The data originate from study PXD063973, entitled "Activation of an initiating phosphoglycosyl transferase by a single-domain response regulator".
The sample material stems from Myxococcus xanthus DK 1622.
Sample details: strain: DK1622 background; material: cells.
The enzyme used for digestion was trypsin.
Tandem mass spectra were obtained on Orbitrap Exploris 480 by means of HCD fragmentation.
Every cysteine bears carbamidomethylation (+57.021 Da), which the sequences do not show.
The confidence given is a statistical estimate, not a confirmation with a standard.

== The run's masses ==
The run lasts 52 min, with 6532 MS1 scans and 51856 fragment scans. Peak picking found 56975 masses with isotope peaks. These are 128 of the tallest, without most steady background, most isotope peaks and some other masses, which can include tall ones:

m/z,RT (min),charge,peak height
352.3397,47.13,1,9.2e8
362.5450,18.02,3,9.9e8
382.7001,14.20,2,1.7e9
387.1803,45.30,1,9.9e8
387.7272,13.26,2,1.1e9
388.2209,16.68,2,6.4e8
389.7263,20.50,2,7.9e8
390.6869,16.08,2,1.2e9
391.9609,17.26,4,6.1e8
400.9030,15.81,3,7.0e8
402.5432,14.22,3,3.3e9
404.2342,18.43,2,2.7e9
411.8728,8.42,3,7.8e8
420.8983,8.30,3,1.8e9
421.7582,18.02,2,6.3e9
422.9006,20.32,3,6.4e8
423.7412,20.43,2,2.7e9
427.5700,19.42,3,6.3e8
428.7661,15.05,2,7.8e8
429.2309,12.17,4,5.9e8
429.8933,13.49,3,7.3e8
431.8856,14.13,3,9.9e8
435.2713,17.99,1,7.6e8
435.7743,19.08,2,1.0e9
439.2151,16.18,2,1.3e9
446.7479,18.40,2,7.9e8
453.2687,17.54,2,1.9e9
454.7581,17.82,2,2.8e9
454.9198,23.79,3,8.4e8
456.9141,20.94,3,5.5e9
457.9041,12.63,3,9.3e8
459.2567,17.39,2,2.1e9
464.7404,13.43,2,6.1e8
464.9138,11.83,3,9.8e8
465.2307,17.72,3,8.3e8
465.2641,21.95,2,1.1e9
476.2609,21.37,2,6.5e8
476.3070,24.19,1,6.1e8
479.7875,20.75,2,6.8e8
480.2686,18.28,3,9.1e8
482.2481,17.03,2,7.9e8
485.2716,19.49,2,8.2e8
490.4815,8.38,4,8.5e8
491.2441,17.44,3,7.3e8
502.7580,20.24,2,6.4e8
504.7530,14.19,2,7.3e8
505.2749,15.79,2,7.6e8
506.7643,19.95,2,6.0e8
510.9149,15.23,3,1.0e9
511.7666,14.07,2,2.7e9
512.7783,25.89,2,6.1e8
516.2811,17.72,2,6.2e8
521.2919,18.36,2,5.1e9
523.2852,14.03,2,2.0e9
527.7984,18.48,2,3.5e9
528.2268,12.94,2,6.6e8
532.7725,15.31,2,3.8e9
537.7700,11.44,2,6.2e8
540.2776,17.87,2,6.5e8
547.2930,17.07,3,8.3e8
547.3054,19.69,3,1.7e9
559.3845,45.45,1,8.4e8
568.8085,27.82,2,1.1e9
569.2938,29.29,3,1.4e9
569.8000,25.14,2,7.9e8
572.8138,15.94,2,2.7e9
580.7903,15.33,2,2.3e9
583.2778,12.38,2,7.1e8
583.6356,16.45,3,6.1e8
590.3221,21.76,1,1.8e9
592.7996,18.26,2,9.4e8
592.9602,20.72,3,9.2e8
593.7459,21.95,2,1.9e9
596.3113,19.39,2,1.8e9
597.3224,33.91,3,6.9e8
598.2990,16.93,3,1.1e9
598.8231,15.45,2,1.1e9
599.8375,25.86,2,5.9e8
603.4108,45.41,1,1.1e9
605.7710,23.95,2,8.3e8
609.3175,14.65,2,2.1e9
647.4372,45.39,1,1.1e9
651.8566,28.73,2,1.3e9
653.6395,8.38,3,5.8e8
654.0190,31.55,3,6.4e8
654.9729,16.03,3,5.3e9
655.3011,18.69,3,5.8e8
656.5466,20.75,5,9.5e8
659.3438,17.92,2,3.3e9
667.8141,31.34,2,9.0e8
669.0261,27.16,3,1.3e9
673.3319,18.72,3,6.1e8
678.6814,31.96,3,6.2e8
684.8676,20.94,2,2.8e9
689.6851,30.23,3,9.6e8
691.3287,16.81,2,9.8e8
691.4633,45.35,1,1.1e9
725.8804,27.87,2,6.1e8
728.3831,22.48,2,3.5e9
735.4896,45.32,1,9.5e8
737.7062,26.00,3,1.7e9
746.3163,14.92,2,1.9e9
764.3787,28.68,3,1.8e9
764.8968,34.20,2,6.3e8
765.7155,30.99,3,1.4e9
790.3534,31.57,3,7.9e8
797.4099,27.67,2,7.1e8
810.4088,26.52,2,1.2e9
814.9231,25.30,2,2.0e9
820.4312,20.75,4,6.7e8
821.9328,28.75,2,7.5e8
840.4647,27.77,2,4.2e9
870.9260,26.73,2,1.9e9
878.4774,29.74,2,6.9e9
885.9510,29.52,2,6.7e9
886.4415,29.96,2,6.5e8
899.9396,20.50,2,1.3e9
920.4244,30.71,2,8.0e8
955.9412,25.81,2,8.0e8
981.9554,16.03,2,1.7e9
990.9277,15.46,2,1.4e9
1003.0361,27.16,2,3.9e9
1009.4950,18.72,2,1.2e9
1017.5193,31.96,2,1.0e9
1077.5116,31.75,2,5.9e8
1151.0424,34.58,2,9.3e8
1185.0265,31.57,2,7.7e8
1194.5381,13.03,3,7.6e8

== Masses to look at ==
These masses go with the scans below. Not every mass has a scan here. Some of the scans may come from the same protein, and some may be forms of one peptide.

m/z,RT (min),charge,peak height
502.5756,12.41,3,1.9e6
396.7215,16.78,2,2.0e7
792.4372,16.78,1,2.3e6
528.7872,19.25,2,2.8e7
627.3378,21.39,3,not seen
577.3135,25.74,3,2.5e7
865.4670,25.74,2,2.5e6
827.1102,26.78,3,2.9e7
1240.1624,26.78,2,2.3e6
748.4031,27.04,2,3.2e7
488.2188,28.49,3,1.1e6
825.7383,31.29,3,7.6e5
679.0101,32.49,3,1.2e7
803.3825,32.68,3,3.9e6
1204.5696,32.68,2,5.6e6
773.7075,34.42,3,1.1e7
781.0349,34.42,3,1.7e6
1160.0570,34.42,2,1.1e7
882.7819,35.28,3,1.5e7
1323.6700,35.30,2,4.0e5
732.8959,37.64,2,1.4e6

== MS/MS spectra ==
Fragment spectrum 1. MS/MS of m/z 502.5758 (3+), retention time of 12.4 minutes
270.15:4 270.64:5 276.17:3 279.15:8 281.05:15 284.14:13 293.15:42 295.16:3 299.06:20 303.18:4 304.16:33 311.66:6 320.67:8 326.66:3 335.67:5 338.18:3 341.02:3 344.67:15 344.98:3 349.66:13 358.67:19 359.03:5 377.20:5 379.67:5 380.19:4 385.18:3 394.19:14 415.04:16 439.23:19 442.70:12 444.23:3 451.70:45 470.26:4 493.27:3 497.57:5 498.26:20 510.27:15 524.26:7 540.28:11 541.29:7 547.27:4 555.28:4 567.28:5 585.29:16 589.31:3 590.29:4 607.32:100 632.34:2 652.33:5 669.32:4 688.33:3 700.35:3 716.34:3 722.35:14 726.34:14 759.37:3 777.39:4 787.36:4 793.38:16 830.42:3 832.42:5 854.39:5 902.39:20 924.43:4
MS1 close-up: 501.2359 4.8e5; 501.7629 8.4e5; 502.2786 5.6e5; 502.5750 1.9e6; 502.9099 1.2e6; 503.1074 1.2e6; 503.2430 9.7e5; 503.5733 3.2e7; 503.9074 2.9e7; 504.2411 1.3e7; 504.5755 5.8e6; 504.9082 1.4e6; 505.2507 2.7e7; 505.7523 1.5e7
Proposed peptides: {"AHPAFQQGETYTR": 0.90}
Fragment annotation:
| m/z | ion |
|---|---|
| 270.64 | y4^2+ |
| 276.17 | y2 |
| 326.66 | b6^2+ |
| 377.20 | b4 |
| 439.23 | y3 |
| 524.26 | b5 |
| 540.28 | y4 |
| 652.33 | b6 |
| 669.32 | y5 |
| 726.34 | y6 |
| 854.39 | y7 |

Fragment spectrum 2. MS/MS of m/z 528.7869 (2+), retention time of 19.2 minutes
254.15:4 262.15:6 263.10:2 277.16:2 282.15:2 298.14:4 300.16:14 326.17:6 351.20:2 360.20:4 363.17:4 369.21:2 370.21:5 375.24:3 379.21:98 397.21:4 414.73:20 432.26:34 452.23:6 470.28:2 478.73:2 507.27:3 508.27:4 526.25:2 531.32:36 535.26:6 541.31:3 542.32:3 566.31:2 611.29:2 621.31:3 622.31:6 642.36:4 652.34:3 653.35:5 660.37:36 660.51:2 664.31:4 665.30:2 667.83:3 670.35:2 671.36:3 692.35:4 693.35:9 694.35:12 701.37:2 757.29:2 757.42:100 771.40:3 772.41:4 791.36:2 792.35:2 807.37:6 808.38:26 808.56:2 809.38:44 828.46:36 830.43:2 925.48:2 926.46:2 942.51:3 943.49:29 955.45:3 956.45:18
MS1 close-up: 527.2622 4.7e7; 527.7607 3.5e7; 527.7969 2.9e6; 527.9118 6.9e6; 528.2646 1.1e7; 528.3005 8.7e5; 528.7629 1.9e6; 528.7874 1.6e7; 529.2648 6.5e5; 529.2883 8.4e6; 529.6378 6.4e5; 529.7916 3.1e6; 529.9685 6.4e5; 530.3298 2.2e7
Proposed peptides: {"LDAPEVGISR": 0.99}
Fragment annotation:
| m/z | ion |
|---|---|
| 262.15 | y2 |
| 282.15 | b3-18 |
| 298.14 | APE internal |
| 300.16 | b3 |
| 326.17 | PEV internal |
| 369.21 | a4 |
| 370.21 | y7-18^2+ |
| 375.24 | y3 |
| 379.21 | y7^2+ |
| 397.21 | b4 |
| 414.73 | y8^2+ |
| 432.26 | y4 |
| 526.25 | b5 |
| 531.32 | y5 |
| 642.36 | y6-18 |
| 660.37 | y6 |
| 757.42 | y7 |
| 828.46 | y8 |
| 925.48 | y9-18 |
| 926.46 | y9-17 |
| 943.49 | y9 |
Likely interfering peptide: VFDANFGQR (2+), giving y3 360.20, y4 507.27, y5 621.31, y6 692.35, y7 807.37

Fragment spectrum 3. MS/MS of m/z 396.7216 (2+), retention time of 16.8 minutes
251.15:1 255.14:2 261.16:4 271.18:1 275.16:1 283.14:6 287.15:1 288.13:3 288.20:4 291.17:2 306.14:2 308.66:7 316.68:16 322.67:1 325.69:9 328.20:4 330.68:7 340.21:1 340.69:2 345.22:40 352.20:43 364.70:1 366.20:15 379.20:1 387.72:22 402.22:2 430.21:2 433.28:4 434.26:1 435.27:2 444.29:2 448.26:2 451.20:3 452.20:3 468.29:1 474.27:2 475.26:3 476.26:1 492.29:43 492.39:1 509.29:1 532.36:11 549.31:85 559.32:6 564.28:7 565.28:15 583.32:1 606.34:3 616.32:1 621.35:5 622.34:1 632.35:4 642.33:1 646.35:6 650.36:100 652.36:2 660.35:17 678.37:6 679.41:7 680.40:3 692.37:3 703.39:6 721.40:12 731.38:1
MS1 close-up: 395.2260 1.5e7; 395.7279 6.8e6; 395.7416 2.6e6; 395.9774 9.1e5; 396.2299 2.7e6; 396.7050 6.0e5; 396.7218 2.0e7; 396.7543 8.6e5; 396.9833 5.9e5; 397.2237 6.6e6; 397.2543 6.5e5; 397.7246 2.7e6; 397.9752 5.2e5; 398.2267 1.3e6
Proposed peptides: {"AATGFGIR": 0.99}
Fragment annotation:
| m/z | ion |
|---|---|
| 271.18 | y2-17 |
| 275.16 | y5^2+ |
| 283.14 | b4-18 |
| 288.13 | TGF-18 internal |
| 288.20 | y2 |
| 306.14 | TGF internal |
| 316.68 | y6-18^2+ |
| 325.69 | y6^2+ |
| 328.20 | y3-17 |
| 345.22 | y3 |
| 352.20 | y7-18^2+ |
| 387.72 | p-18^2+ |
| 430.21 | b5-18 |
| 475.26 | y4-17 |
| 492.29 | y4 |
| 549.31 | y5 |
| 632.35 | y6-18 |
| 650.36 | y6 |
| 703.39 | y7-18 |
| 721.40 | y7 |

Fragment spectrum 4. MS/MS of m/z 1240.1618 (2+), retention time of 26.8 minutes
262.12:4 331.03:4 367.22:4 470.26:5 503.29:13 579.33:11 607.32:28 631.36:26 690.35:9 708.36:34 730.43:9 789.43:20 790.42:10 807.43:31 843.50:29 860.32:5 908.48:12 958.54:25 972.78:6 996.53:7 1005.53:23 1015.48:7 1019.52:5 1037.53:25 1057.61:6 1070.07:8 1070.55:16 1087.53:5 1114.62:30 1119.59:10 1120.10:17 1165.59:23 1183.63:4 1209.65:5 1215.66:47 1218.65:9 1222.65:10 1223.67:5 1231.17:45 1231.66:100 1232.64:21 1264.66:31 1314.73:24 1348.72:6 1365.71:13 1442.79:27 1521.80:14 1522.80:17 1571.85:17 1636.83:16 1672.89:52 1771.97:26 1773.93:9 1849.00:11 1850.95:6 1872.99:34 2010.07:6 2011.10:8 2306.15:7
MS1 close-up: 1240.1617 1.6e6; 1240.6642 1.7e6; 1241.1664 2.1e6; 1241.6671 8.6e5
Proposed peptides: {"LQVEHTVTEQVTGVDLVQSQLR": 0.99}
Fragment annotation:
| m/z | ion |
|---|---|
| 470.26 | b4 |
| 503.29 | y4 |
| 579.33 | a5 |
| 607.32 | b5 |
| 631.36 | y5 |
| 690.35 | b6-18 |
| 708.36 | b6 |
| 730.43 | y6 |
| 789.43 | b7-18 |
| 790.42 | b7-17 |
| 807.43 | b7 |
| 843.50 | y7 |
| 908.48 | b8 |
| 958.54 | y8 |
| 996.53 | y18-18^2+ |
| 1005.53 | y18^2+ |
| 1019.52 | b9-18 |
| 1037.53 | b9 |
| 1057.61 | y9 |
| 1070.07 | y19^2+ |
| 1114.62 | y10 |
| 1119.59 | y20^2+ |
| 1120.10 | y20^2+ isotope |
| 1165.59 | b10 |
| 1183.63 | y21^2+ |
| 1215.66 | y11 |
| 1231.17 | p-18^2+ |
| 1231.66 | p-17^2+ |
| 1264.66 | b11 |
| 1314.73 | y12 |
| 1365.71 | b12 |
| 1442.79 | y13 |
| 1521.80 | b14 |
| 1522.80 | b14 isotope |
| 1571.85 | y14 |
| 1636.83 | b15 |
| 1672.89 | y15 |
| 1771.97 | y16 |
| 1849.00 | b17 |
| 1872.99 | y17 |
| 2010.07 | y18 |

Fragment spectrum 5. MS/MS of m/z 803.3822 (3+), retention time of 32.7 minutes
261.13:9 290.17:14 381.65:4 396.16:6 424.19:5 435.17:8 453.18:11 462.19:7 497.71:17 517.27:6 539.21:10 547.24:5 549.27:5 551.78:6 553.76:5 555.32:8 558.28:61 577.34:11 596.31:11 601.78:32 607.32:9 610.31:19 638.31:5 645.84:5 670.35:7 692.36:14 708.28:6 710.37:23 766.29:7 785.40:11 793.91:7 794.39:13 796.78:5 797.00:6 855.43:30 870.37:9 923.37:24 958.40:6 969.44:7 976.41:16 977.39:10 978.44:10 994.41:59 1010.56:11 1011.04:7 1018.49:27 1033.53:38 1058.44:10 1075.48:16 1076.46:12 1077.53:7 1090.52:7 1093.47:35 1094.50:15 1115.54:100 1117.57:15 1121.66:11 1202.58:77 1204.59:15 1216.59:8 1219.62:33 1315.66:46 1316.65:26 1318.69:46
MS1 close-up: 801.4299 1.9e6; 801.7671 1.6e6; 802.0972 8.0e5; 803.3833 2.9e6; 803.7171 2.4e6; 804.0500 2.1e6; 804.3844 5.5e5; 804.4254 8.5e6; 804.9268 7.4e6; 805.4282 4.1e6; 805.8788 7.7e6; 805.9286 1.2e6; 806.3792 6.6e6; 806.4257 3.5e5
Proposed peptides: {"LDGSN[Deamidated]GYTNAVISPYYDSMLVK": 0.90}
Fragment annotation:
| m/z | ion |
|---|---|
| 261.13 | PY internal |
| 424.19 | PYY internal |
| 539.21 | PYYD internal |
| 549.27 | y9-18^2+ |
| 558.28 | y9^2+ |
| 577.34 | y5 |
| 692.36 | y6 |
| 708.28 | b7 |
| 855.43 | y7 |
| 923.37 | b9 |
| 976.41 | b10-18 |
| 977.39 | b10-17 |
| 994.41 | b10 |
| 1018.49 | y8 |
| 1076.46 | b11-17 |
| 1090.52 | y20^2+ |
| 1093.47 | b11 |
| 1115.54 | y9 |
| 1202.58 | y10 |
| 1315.66 | y11 |

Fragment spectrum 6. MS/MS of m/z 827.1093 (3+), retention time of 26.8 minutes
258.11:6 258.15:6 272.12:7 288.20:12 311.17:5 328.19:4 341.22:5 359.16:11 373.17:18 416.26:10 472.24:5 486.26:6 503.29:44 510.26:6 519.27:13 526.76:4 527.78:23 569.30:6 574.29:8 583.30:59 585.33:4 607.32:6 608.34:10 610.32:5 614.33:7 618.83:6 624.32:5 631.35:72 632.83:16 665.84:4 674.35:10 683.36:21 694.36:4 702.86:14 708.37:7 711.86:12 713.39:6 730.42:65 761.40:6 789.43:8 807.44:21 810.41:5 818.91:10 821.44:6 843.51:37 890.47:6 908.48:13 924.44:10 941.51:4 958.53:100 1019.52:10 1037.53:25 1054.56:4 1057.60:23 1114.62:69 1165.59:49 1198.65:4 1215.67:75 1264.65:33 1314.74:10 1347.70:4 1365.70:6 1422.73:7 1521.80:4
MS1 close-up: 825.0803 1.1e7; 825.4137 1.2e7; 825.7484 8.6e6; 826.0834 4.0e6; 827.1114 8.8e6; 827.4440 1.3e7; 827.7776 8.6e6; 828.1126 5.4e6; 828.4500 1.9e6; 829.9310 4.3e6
The same neutral mass as scan 4, at another charge and at about the same time. The peaks in common include that scan's y5, y6, y7, y8, y9, y10, y11 and y12.
Proposed peptides: {"LQVEHTVTEQVTGVDLVQSQLR": 0.99}
Fragment annotation:
| m/z | ion |
|---|---|
| 258.11 | EQ internal |
| 258.15 | VTG internal |
| 272.12 | GVD internal |
| 288.20 | y2 |
| 328.19 | VDL internal |
| 341.22 | b3 |
| 359.16 | TEQ internal |
| 373.17 | TGVD internal |
| 416.26 | y3 |
| 503.29 | y4 |
| 510.26 | b9-18^2+ |
| 519.27 | b9^2+ |
| 574.29 | b10-18^2+ |
| 583.30 | b10^2+ |
| 607.32 | b5 |
| 608.34 | y11^2+ |
| 614.33 | y5-17 |
| 624.32 | b11-17^2+ |
| 631.35 | y5 |
| 632.83 | b11^2+ |
| 674.35 | b12-18^2+ |
| 683.36 | b12^2+ |
| 702.86 | b13-18^2+ |
| 708.37 | b6 |
| 711.86 | b13^2+ |
| 713.39 | y6-17 |
| 730.42 | y6 |
| 761.40 | b14^2+ |
| 789.43 | b7-18 |
| 807.44 | b7 |
| 818.91 | b15^2+ |
| 843.51 | y7 |
| 890.47 | b8-18 |
| 908.48 | b8 |
| 941.51 | y8-17 |
| 958.53 | y8 |
| 1019.52 | b9-18 |
| 1037.53 | b9 |
| 1057.60 | y9 |
| 1114.62 | y10 |
| 1165.59 | b10 |
| 1198.65 | y11-17 |
| 1215.67 | y11 |
| 1264.65 | b11 |
| 1314.74 | y12 |
| 1347.70 | b12-18 |
| 1365.70 | b12 |
| 1422.73 | b13 |
| 1521.80 | b14 |

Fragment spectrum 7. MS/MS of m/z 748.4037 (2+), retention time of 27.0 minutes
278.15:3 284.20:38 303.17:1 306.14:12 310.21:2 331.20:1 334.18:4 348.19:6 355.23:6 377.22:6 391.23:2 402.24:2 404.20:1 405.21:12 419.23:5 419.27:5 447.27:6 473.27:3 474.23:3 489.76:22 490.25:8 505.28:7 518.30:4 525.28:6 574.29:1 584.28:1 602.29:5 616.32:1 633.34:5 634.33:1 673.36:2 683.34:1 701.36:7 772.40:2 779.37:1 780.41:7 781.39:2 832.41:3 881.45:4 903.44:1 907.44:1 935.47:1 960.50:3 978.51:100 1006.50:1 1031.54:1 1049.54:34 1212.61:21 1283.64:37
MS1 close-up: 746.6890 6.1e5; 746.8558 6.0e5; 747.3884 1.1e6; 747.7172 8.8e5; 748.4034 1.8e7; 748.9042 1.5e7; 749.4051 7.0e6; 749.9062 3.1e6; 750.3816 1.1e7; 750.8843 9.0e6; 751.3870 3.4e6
Proposed peptides: {"VIAYAPTFQGAVMK": 0.99}
Fragment annotation:
| m/z | ion |
|---|---|
| 278.15 | y2 |
| 284.20 | b3 |
| 306.14 | AYA internal |
| 348.19 | IAY internal |
| 377.22 | y3 |
| 419.23 | IAYA internal |
| 474.23 | PTFQ internal |
| 489.76 | y9^2+ |
| 505.28 | y5 |
| 518.30 | b5 |
| 525.28 | y10^2+ |
| 602.29 | PTFQGA internal |
| 616.32 | y6-17 |
| 633.34 | y6 |
| 780.41 | y7 |
| 881.45 | y8 |
| 960.50 | y9-18 |
| 978.51 | y9 |
| 1049.54 | y10 |
| 1212.61 | y11 |
| 1283.64 | y12 |

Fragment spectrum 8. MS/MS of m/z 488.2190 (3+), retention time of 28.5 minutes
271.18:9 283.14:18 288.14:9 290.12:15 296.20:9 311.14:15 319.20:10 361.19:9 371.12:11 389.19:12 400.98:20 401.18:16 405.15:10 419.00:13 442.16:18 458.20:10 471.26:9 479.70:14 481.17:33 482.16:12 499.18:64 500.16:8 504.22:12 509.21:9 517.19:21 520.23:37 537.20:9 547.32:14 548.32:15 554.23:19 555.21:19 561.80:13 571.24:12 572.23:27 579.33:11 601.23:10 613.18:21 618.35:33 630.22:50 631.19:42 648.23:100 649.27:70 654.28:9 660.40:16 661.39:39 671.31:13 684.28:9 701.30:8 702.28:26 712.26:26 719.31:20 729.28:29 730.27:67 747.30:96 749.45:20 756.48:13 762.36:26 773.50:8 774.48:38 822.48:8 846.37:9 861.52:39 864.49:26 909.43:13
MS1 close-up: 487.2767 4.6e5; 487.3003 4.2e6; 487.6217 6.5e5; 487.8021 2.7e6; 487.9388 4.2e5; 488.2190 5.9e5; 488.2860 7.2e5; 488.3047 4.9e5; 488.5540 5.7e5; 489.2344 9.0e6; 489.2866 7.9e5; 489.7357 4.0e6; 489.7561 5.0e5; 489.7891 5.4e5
Proposed peptides: {"GDAFYFIECNAR": 0.80}
Fragment annotation:
| m/z | ion |
|---|---|
| 520.23 | y4 |
| 554.23 | b5 |
| 649.27 | y5 |
| 701.30 | b6 |
| 762.36 | y6 |
| 909.43 | y7 |

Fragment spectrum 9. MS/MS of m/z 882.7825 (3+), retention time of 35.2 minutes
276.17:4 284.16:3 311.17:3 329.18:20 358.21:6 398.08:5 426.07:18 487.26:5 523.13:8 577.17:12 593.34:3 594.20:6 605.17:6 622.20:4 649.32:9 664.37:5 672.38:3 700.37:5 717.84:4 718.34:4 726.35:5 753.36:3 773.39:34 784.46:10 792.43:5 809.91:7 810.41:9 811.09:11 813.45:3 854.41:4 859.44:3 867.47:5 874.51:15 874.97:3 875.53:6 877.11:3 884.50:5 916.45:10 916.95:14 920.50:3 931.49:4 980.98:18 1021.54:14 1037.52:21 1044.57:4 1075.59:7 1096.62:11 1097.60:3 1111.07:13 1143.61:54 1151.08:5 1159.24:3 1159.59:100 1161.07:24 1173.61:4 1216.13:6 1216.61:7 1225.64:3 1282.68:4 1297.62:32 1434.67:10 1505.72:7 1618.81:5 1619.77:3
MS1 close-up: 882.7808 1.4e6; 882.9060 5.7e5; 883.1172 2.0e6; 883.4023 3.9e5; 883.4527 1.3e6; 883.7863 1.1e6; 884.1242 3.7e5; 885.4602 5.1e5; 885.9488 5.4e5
Relative to scan 1, this peptide measures about 1140.62 Da heavier. Shared peaks include that scan's y2, y6 and y7.
Proposed peptides: {"TNLPFLENVLAHPAFQQGETYTR": 0.99}
Fragment annotation:
| m/z | ion |
|---|---|
| 276.17 | y2 |
| 311.17 | b3-18 |
| 329.18 | b3 |
| 358.21 | LPF internal |
| 487.26 | PFLE internal |
| 649.32 | y11^2+ |
| 700.37 | PFLENV internal |
| 717.84 | y12^2+ |
| 718.34 | y12^2+ isotope |
| 726.35 | y6 |
| 753.36 | y13^2+ |
| 773.39 | y20^3+ |
| 809.91 | y14^2+ |
| 810.41 | y14^2+ isotope |
| 811.09 | y21^3+ |
| 854.41 | y7 |
| 859.44 | y15^2+ |
| 877.11 | p-17^3+ |
| 916.45 | y16^2+ |
| 916.95 | y16^2+ isotope |
| 980.98 | y17^2+ |
| 1037.52 | y18^2+ |
| 1111.07 | y19^2+ |
| 1151.08 | y20-17^2+ |
| 1159.59 | y20^2+ |
| 1216.13 | y21^2+ |
| 1297.62 | y11 |
| 1434.67 | y12 |
| 1505.72 | y13 |
| 1618.81 | y14 |

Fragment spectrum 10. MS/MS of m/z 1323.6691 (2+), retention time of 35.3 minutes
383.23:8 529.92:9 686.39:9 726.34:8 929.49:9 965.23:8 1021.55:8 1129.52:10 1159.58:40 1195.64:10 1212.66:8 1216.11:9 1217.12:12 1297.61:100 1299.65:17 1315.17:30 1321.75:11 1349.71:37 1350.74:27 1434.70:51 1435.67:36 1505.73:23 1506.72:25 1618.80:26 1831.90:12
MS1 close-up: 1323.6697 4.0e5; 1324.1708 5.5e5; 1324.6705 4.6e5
Same neutral mass as scan 9, at another charge and at about the same time. Shared peaks include scan 9's y6, y11, y12, y13, y14, y20^2+ and y21^2+.
Proposed peptides: {"TNLPFLENVLAHPAFQQGETYTR": 0.90}
Fragment annotation:
| m/z | ion |
|---|---|
| 686.39 | b6 |
| 726.34 | y6 |
| 1129.52 | y9 |
| 1159.58 | y20^2+ |
| 1195.64 | b11-17 |
| 1212.66 | b11 |
| 1216.11 | y21^2+ |
| 1297.61 | y11 |
| 1315.17 | p-17^2+ |
| 1349.71 | b12 |
| 1434.70 | y12 |
| 1505.73 | y13 |
| 1506.72 | y13 isotope |
| 1618.80 | y14 |
| 1831.90 | y16 |

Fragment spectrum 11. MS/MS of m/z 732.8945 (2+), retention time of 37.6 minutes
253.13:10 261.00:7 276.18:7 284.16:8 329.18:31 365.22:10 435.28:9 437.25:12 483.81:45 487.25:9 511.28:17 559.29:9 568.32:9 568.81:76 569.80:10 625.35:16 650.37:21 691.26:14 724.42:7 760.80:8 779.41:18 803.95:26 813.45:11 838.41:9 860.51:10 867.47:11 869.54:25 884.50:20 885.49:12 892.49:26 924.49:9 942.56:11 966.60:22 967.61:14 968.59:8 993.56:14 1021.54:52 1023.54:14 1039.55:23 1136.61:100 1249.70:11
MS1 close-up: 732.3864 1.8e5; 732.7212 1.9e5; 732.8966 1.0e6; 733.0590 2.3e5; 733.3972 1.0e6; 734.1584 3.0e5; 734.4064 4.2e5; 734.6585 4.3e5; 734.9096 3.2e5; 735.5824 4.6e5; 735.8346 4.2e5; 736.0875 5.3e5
Compared with scan 10, the neutral mass is about 1181.55 Da lighter. Shifted by that mass, divided by the ion's charge: scan 10's y14 to 437.25 (y4 here), y20^2+ to 568.81 (y10^2+ here), y21^2+ to 625.35 (y11^2+ here).
Proposed peptides: {"TNLPFLENVLAHP": 0.99}
Fragment annotation:
| m/z | ion |
|---|---|
| 253.13 | y2 |
| 329.18 | b3 |
| 437.25 | y4 |
| 487.25 | PFLE internal |
| 511.28 | y9-18^2+ |
| 568.81 | y10^2+ |
| 625.35 | y11^2+ |
| 650.37 | y6 |
| 779.41 | y7 |
| 892.49 | y8 |
| 1021.54 | y9-18 |
| 1039.55 | y9 |
| 1136.61 | y10 |
| 1249.70 | y11 |

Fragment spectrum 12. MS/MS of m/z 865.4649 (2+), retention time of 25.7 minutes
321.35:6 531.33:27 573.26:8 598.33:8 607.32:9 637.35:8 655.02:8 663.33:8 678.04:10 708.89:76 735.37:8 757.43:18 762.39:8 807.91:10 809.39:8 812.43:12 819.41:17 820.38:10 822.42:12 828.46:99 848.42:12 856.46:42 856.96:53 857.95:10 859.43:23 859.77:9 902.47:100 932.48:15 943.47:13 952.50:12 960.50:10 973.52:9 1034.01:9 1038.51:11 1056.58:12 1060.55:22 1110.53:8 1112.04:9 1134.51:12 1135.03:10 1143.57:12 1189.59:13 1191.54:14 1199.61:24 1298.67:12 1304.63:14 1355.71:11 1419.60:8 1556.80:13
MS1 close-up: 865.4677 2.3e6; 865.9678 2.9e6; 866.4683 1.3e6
Relative to scan 2, the neutral mass is about 673.36 Da heavier. Recurring here: that scan's y5, y7, y8 and y9. Shifted by that mass: scan 2's b3 to 973.52 (b9 here), b5 to 1199.61 (b11 here).
Proposed peptides: {"IAEGFRLDAPEVGISR": 0.99}
Fragment annotation:
| m/z | ion |
|---|---|
| 531.33 | y5 |
| 598.33 | y11-17^2+ |
| 708.89 | y13^2+ |
| 757.43 | y7 |
| 828.46 | y8 |
| 856.46 | p-18^2+ |
| 856.96 | p-17^2+ |
| 902.47 | b8 |
| 943.47 | y9 |
| 973.52 | b9 |
| 1056.58 | y10 |
| 1199.61 | b11 |
| 1298.67 | b12 |
| 1355.71 | b13 |

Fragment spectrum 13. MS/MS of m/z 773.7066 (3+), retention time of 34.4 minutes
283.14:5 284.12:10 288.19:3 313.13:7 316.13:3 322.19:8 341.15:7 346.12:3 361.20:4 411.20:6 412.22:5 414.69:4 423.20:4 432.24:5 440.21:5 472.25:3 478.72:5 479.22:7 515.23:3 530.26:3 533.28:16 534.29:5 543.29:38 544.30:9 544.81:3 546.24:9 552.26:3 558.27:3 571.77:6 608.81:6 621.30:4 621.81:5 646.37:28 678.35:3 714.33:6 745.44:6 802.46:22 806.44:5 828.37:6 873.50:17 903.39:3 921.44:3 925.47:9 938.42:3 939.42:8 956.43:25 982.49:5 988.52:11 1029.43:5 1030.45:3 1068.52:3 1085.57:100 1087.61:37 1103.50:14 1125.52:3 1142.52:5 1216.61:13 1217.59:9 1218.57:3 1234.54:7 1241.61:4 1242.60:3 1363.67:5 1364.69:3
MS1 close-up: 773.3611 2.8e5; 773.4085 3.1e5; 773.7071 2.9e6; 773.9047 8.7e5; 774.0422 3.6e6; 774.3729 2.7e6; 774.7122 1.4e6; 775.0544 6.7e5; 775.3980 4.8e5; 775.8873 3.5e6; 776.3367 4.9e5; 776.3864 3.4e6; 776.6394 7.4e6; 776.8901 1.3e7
Proposed peptides: {"VTTEDPANQFMPDAGVITAWR": 0.99}
Fragment annotation:
| m/z | ion |
|---|---|
| 283.14 | PAN internal |
| 284.12 | DPA internal |
| 341.15 | PDAG internal |
| 346.12 | TED internal |
| 361.20 | y2 |
| 411.20 | PANQ internal |
| 440.21 | PDAGV internal |
| 533.28 | y4 |
| 543.29 | y10^2+ |
| 546.24 | b5 |
| 558.27 | PANQF internal |
| 608.81 | y11^2+ |
| 646.37 | y5 |
| 714.33 | b7 |
| 745.44 | y6 |
| 802.46 | y7 |
| 828.37 | b8 |
| 873.50 | y8 |
| 938.42 | b9-18 |
| 956.43 | b9 |
| 988.52 | y9 |
| 1085.57 | y10 |
| 1103.50 | b10 |
| 1216.61 | y11 |
| 1234.54 | b11 |

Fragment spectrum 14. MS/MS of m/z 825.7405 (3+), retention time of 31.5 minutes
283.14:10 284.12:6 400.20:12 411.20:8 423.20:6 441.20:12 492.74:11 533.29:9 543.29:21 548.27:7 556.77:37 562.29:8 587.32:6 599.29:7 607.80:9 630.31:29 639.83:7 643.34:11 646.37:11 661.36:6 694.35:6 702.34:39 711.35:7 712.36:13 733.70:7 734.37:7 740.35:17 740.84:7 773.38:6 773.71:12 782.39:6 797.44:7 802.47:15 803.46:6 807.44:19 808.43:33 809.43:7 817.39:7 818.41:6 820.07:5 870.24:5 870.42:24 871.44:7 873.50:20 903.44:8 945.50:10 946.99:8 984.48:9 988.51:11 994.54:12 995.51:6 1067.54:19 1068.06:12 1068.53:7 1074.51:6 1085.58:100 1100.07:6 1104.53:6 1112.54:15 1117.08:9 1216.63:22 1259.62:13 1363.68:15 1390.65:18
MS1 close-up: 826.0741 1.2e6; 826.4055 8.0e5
Compared with scan 13, this peptide measures about 156.10 Da heavier. The peaks in common include that scan's y4, y5, y7, y8, y9, y10, y10^2+ and y11. Moved by the same mass: scan 13's b5 to 702.34 (b6 here), b7 to 870.42 (b8 here), b8 to 984.48 (b9 here), b9 to 1112.54 (b10 here), b10 to 1259.62 (b11 here).
Proposed peptides: {"RVTTEDPANQFMPDAGVITAWR": 0.99}
Fragment annotation:
| m/z | ion |
|---|---|
| 283.14 | PAN internal |
| 284.12 | DPA internal |
| 400.20 | b7^2+ |
| 411.20 | PANQ internal |
| 492.74 | b9^2+ |
| 533.29 | y4 |
| 543.29 | y10^2+ |
| 556.77 | b10^2+ |
| 587.32 | b5 |
| 630.31 | b11^2+ |
| 646.37 | y5 |
| 702.34 | b6 |
| 773.71 | y21^3+ |
| 802.47 | y7 |
| 820.07 | p-17^3+ |
| 870.42 | b8 |
| 873.50 | y8 |
| 984.48 | b9 |
| 988.51 | y9 |
| 1068.53 | y10-17 |
| 1085.58 | y10 |
| 1112.54 | b10 |
| 1216.63 | y11 |
| 1259.62 | b11 |
| 1363.68 | y12 |
| 1390.65 | b12 |

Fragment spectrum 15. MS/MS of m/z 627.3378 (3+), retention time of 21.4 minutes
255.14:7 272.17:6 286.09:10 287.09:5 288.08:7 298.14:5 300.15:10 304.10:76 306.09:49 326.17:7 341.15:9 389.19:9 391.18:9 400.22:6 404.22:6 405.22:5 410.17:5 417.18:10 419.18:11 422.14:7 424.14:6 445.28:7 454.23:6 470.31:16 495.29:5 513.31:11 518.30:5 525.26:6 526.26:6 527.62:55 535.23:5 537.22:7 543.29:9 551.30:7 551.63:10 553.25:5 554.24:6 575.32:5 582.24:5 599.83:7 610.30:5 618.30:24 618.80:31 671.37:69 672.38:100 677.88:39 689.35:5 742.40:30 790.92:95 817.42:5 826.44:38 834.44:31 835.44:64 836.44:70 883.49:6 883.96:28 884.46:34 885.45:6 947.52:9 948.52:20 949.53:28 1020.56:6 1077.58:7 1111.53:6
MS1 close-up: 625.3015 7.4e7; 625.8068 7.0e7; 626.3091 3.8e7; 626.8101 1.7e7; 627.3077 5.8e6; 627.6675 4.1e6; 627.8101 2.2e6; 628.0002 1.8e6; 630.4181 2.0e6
Relative to scan 2, the neutral mass is about 823.43 Da heavier. Recurring here: scan 2's b3 and b5. Shifted by that mass, divided by the ion's charge: that scan's y7^2+ to 790.92 (y14^2+ here), y8^2+ to 826.44 (y15^2+ here).
Proposed peptides: {"LDAPEVGISRQEDVVPR": 0.90}
Fragment annotation:
| m/z | ion |
|---|---|
| 255.14 | y2-17 |
| 272.17 | y2 |
| 298.14 | APE internal |
| 300.15 | b3 |
| 326.17 | PEV internal |
| 470.31 | y4 |
| 526.26 | b5 |
| 527.62 | y14^3+ |
| 543.29 | y9^2+ |
| 599.83 | y10^2+ |
| 677.88 | y12^2+ |
| 742.40 | y13^2+ |
| 790.92 | y14^2+ |
| 826.44 | y15^2+ |
| 883.96 | y16^2+ |
| 884.46 | y16^2+ isotope |
| 1020.56 | b10-18 |

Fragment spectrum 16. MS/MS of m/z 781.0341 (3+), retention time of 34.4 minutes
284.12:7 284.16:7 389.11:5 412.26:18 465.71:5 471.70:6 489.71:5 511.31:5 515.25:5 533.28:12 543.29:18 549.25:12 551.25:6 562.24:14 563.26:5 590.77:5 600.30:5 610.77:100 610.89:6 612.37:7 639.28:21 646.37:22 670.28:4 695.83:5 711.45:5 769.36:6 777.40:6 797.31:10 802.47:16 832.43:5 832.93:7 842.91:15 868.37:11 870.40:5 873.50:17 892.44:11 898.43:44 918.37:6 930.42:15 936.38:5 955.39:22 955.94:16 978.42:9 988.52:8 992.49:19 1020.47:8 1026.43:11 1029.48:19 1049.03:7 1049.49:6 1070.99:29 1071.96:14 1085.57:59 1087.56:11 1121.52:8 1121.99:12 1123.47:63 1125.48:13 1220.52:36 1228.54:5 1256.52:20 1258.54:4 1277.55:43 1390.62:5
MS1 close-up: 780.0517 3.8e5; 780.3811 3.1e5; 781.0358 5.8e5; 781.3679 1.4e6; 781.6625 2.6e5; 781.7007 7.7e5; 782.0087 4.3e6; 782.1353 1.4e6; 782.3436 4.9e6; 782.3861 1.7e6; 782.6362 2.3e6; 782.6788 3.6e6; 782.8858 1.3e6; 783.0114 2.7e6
Compared with scan 13, the neutral mass is about 21.98 Da heavier. Recurring here: that scan's y4, y5, y7, y8, y9, y10 and y10^2+. Moved by the same mass: that scan's b9 to 978.42, b10 to 1125.48, b11 to 1256.52.
Proposed peptides: {"VTTEDPANQFMPDAGVITAWR plus a sodium ion in place of a proton (+21.982 Da), site not determined": 0.90}
Fragment annotation:
| m/z | ion |
|---|---|
| 284.12 | PDA internal |
| 284.16 | b3-18 |
| 533.28 | y4 |
| 543.29 | y10^2+ |
| 600.30 | y11-17^2+ |
| 646.37 | y5 |
| 802.47 | y7 |
| 873.50 | y8 |
| 955.94 | y17^2+ |
| 978.42 | b9 |
| 988.52 | y9 |
| 1020.47 | y18^2+ |
| 1070.99 | y19^2+ |
| 1085.57 | y10 |
| 1121.52 | y20^2+ |
| 1125.48 | b10 |
| 1256.52 | b11 |

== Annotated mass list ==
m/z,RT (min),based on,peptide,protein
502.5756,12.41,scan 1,AHPAFQQGETYTR,pyc
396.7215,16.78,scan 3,AATGFGIR,pyc
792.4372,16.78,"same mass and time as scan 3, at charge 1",AATGFGIR,pyc
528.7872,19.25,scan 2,LDAPEVGISR,pyc
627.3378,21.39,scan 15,LDAPEVGISRQEDVVPR,pyc
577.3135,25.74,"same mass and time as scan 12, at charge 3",IAEGFRLDAPEVGISR,pyc
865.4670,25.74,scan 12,IAEGFRLDAPEVGISR,pyc
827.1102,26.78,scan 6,LQVEHTVTEQVTGVDLVQSQLR,pyc
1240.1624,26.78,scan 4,LQVEHTVTEQVTGVDLVQSQLR,pyc
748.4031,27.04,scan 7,VIAYAPTFQGAVMK,pyc
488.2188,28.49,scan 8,GDAFYFIECNAR (uncertain),"pyc, if the peptide is right"
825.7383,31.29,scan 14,RVTTEDPANQFMPDAGVITAWR,pyc
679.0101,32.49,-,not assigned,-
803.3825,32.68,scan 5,LDGSN[Deamidated]GYTNAVISPYYDSMLVK,pyc
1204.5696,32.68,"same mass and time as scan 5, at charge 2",LDGSN[Deamidated]GYTNAVISPYYDSMLVK,pyc
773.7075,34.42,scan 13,VTTEDPANQFMPDAGVITAWR,pyc
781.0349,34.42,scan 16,VTTEDPANQFMPDAGVITAWR with a sodium ion in place of a proton (+21.982 Da); the site is not settled,pyc
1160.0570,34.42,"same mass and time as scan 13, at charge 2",VTTEDPANQFMPDAGVITAWR,pyc
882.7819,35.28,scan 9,TNLPFLENVLAHPAFQQGETYTR,pyc
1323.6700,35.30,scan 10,TNLPFLENVLAHPAFQQGETYTR,pyc
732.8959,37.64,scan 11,TNLPFLENVLAHP,pyc

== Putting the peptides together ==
- Scans 1, 2, 3, 4, 5, 6, 7, 9, 10, 11, 12, 13, 14, 15 and 16: 12 peptides of Pyruvate carboxylase (pyc, Q1D5L2). These scans cover residues 300-344, 351-416 and 431-453 of its 1164 residues. Scan 8 may belong here too.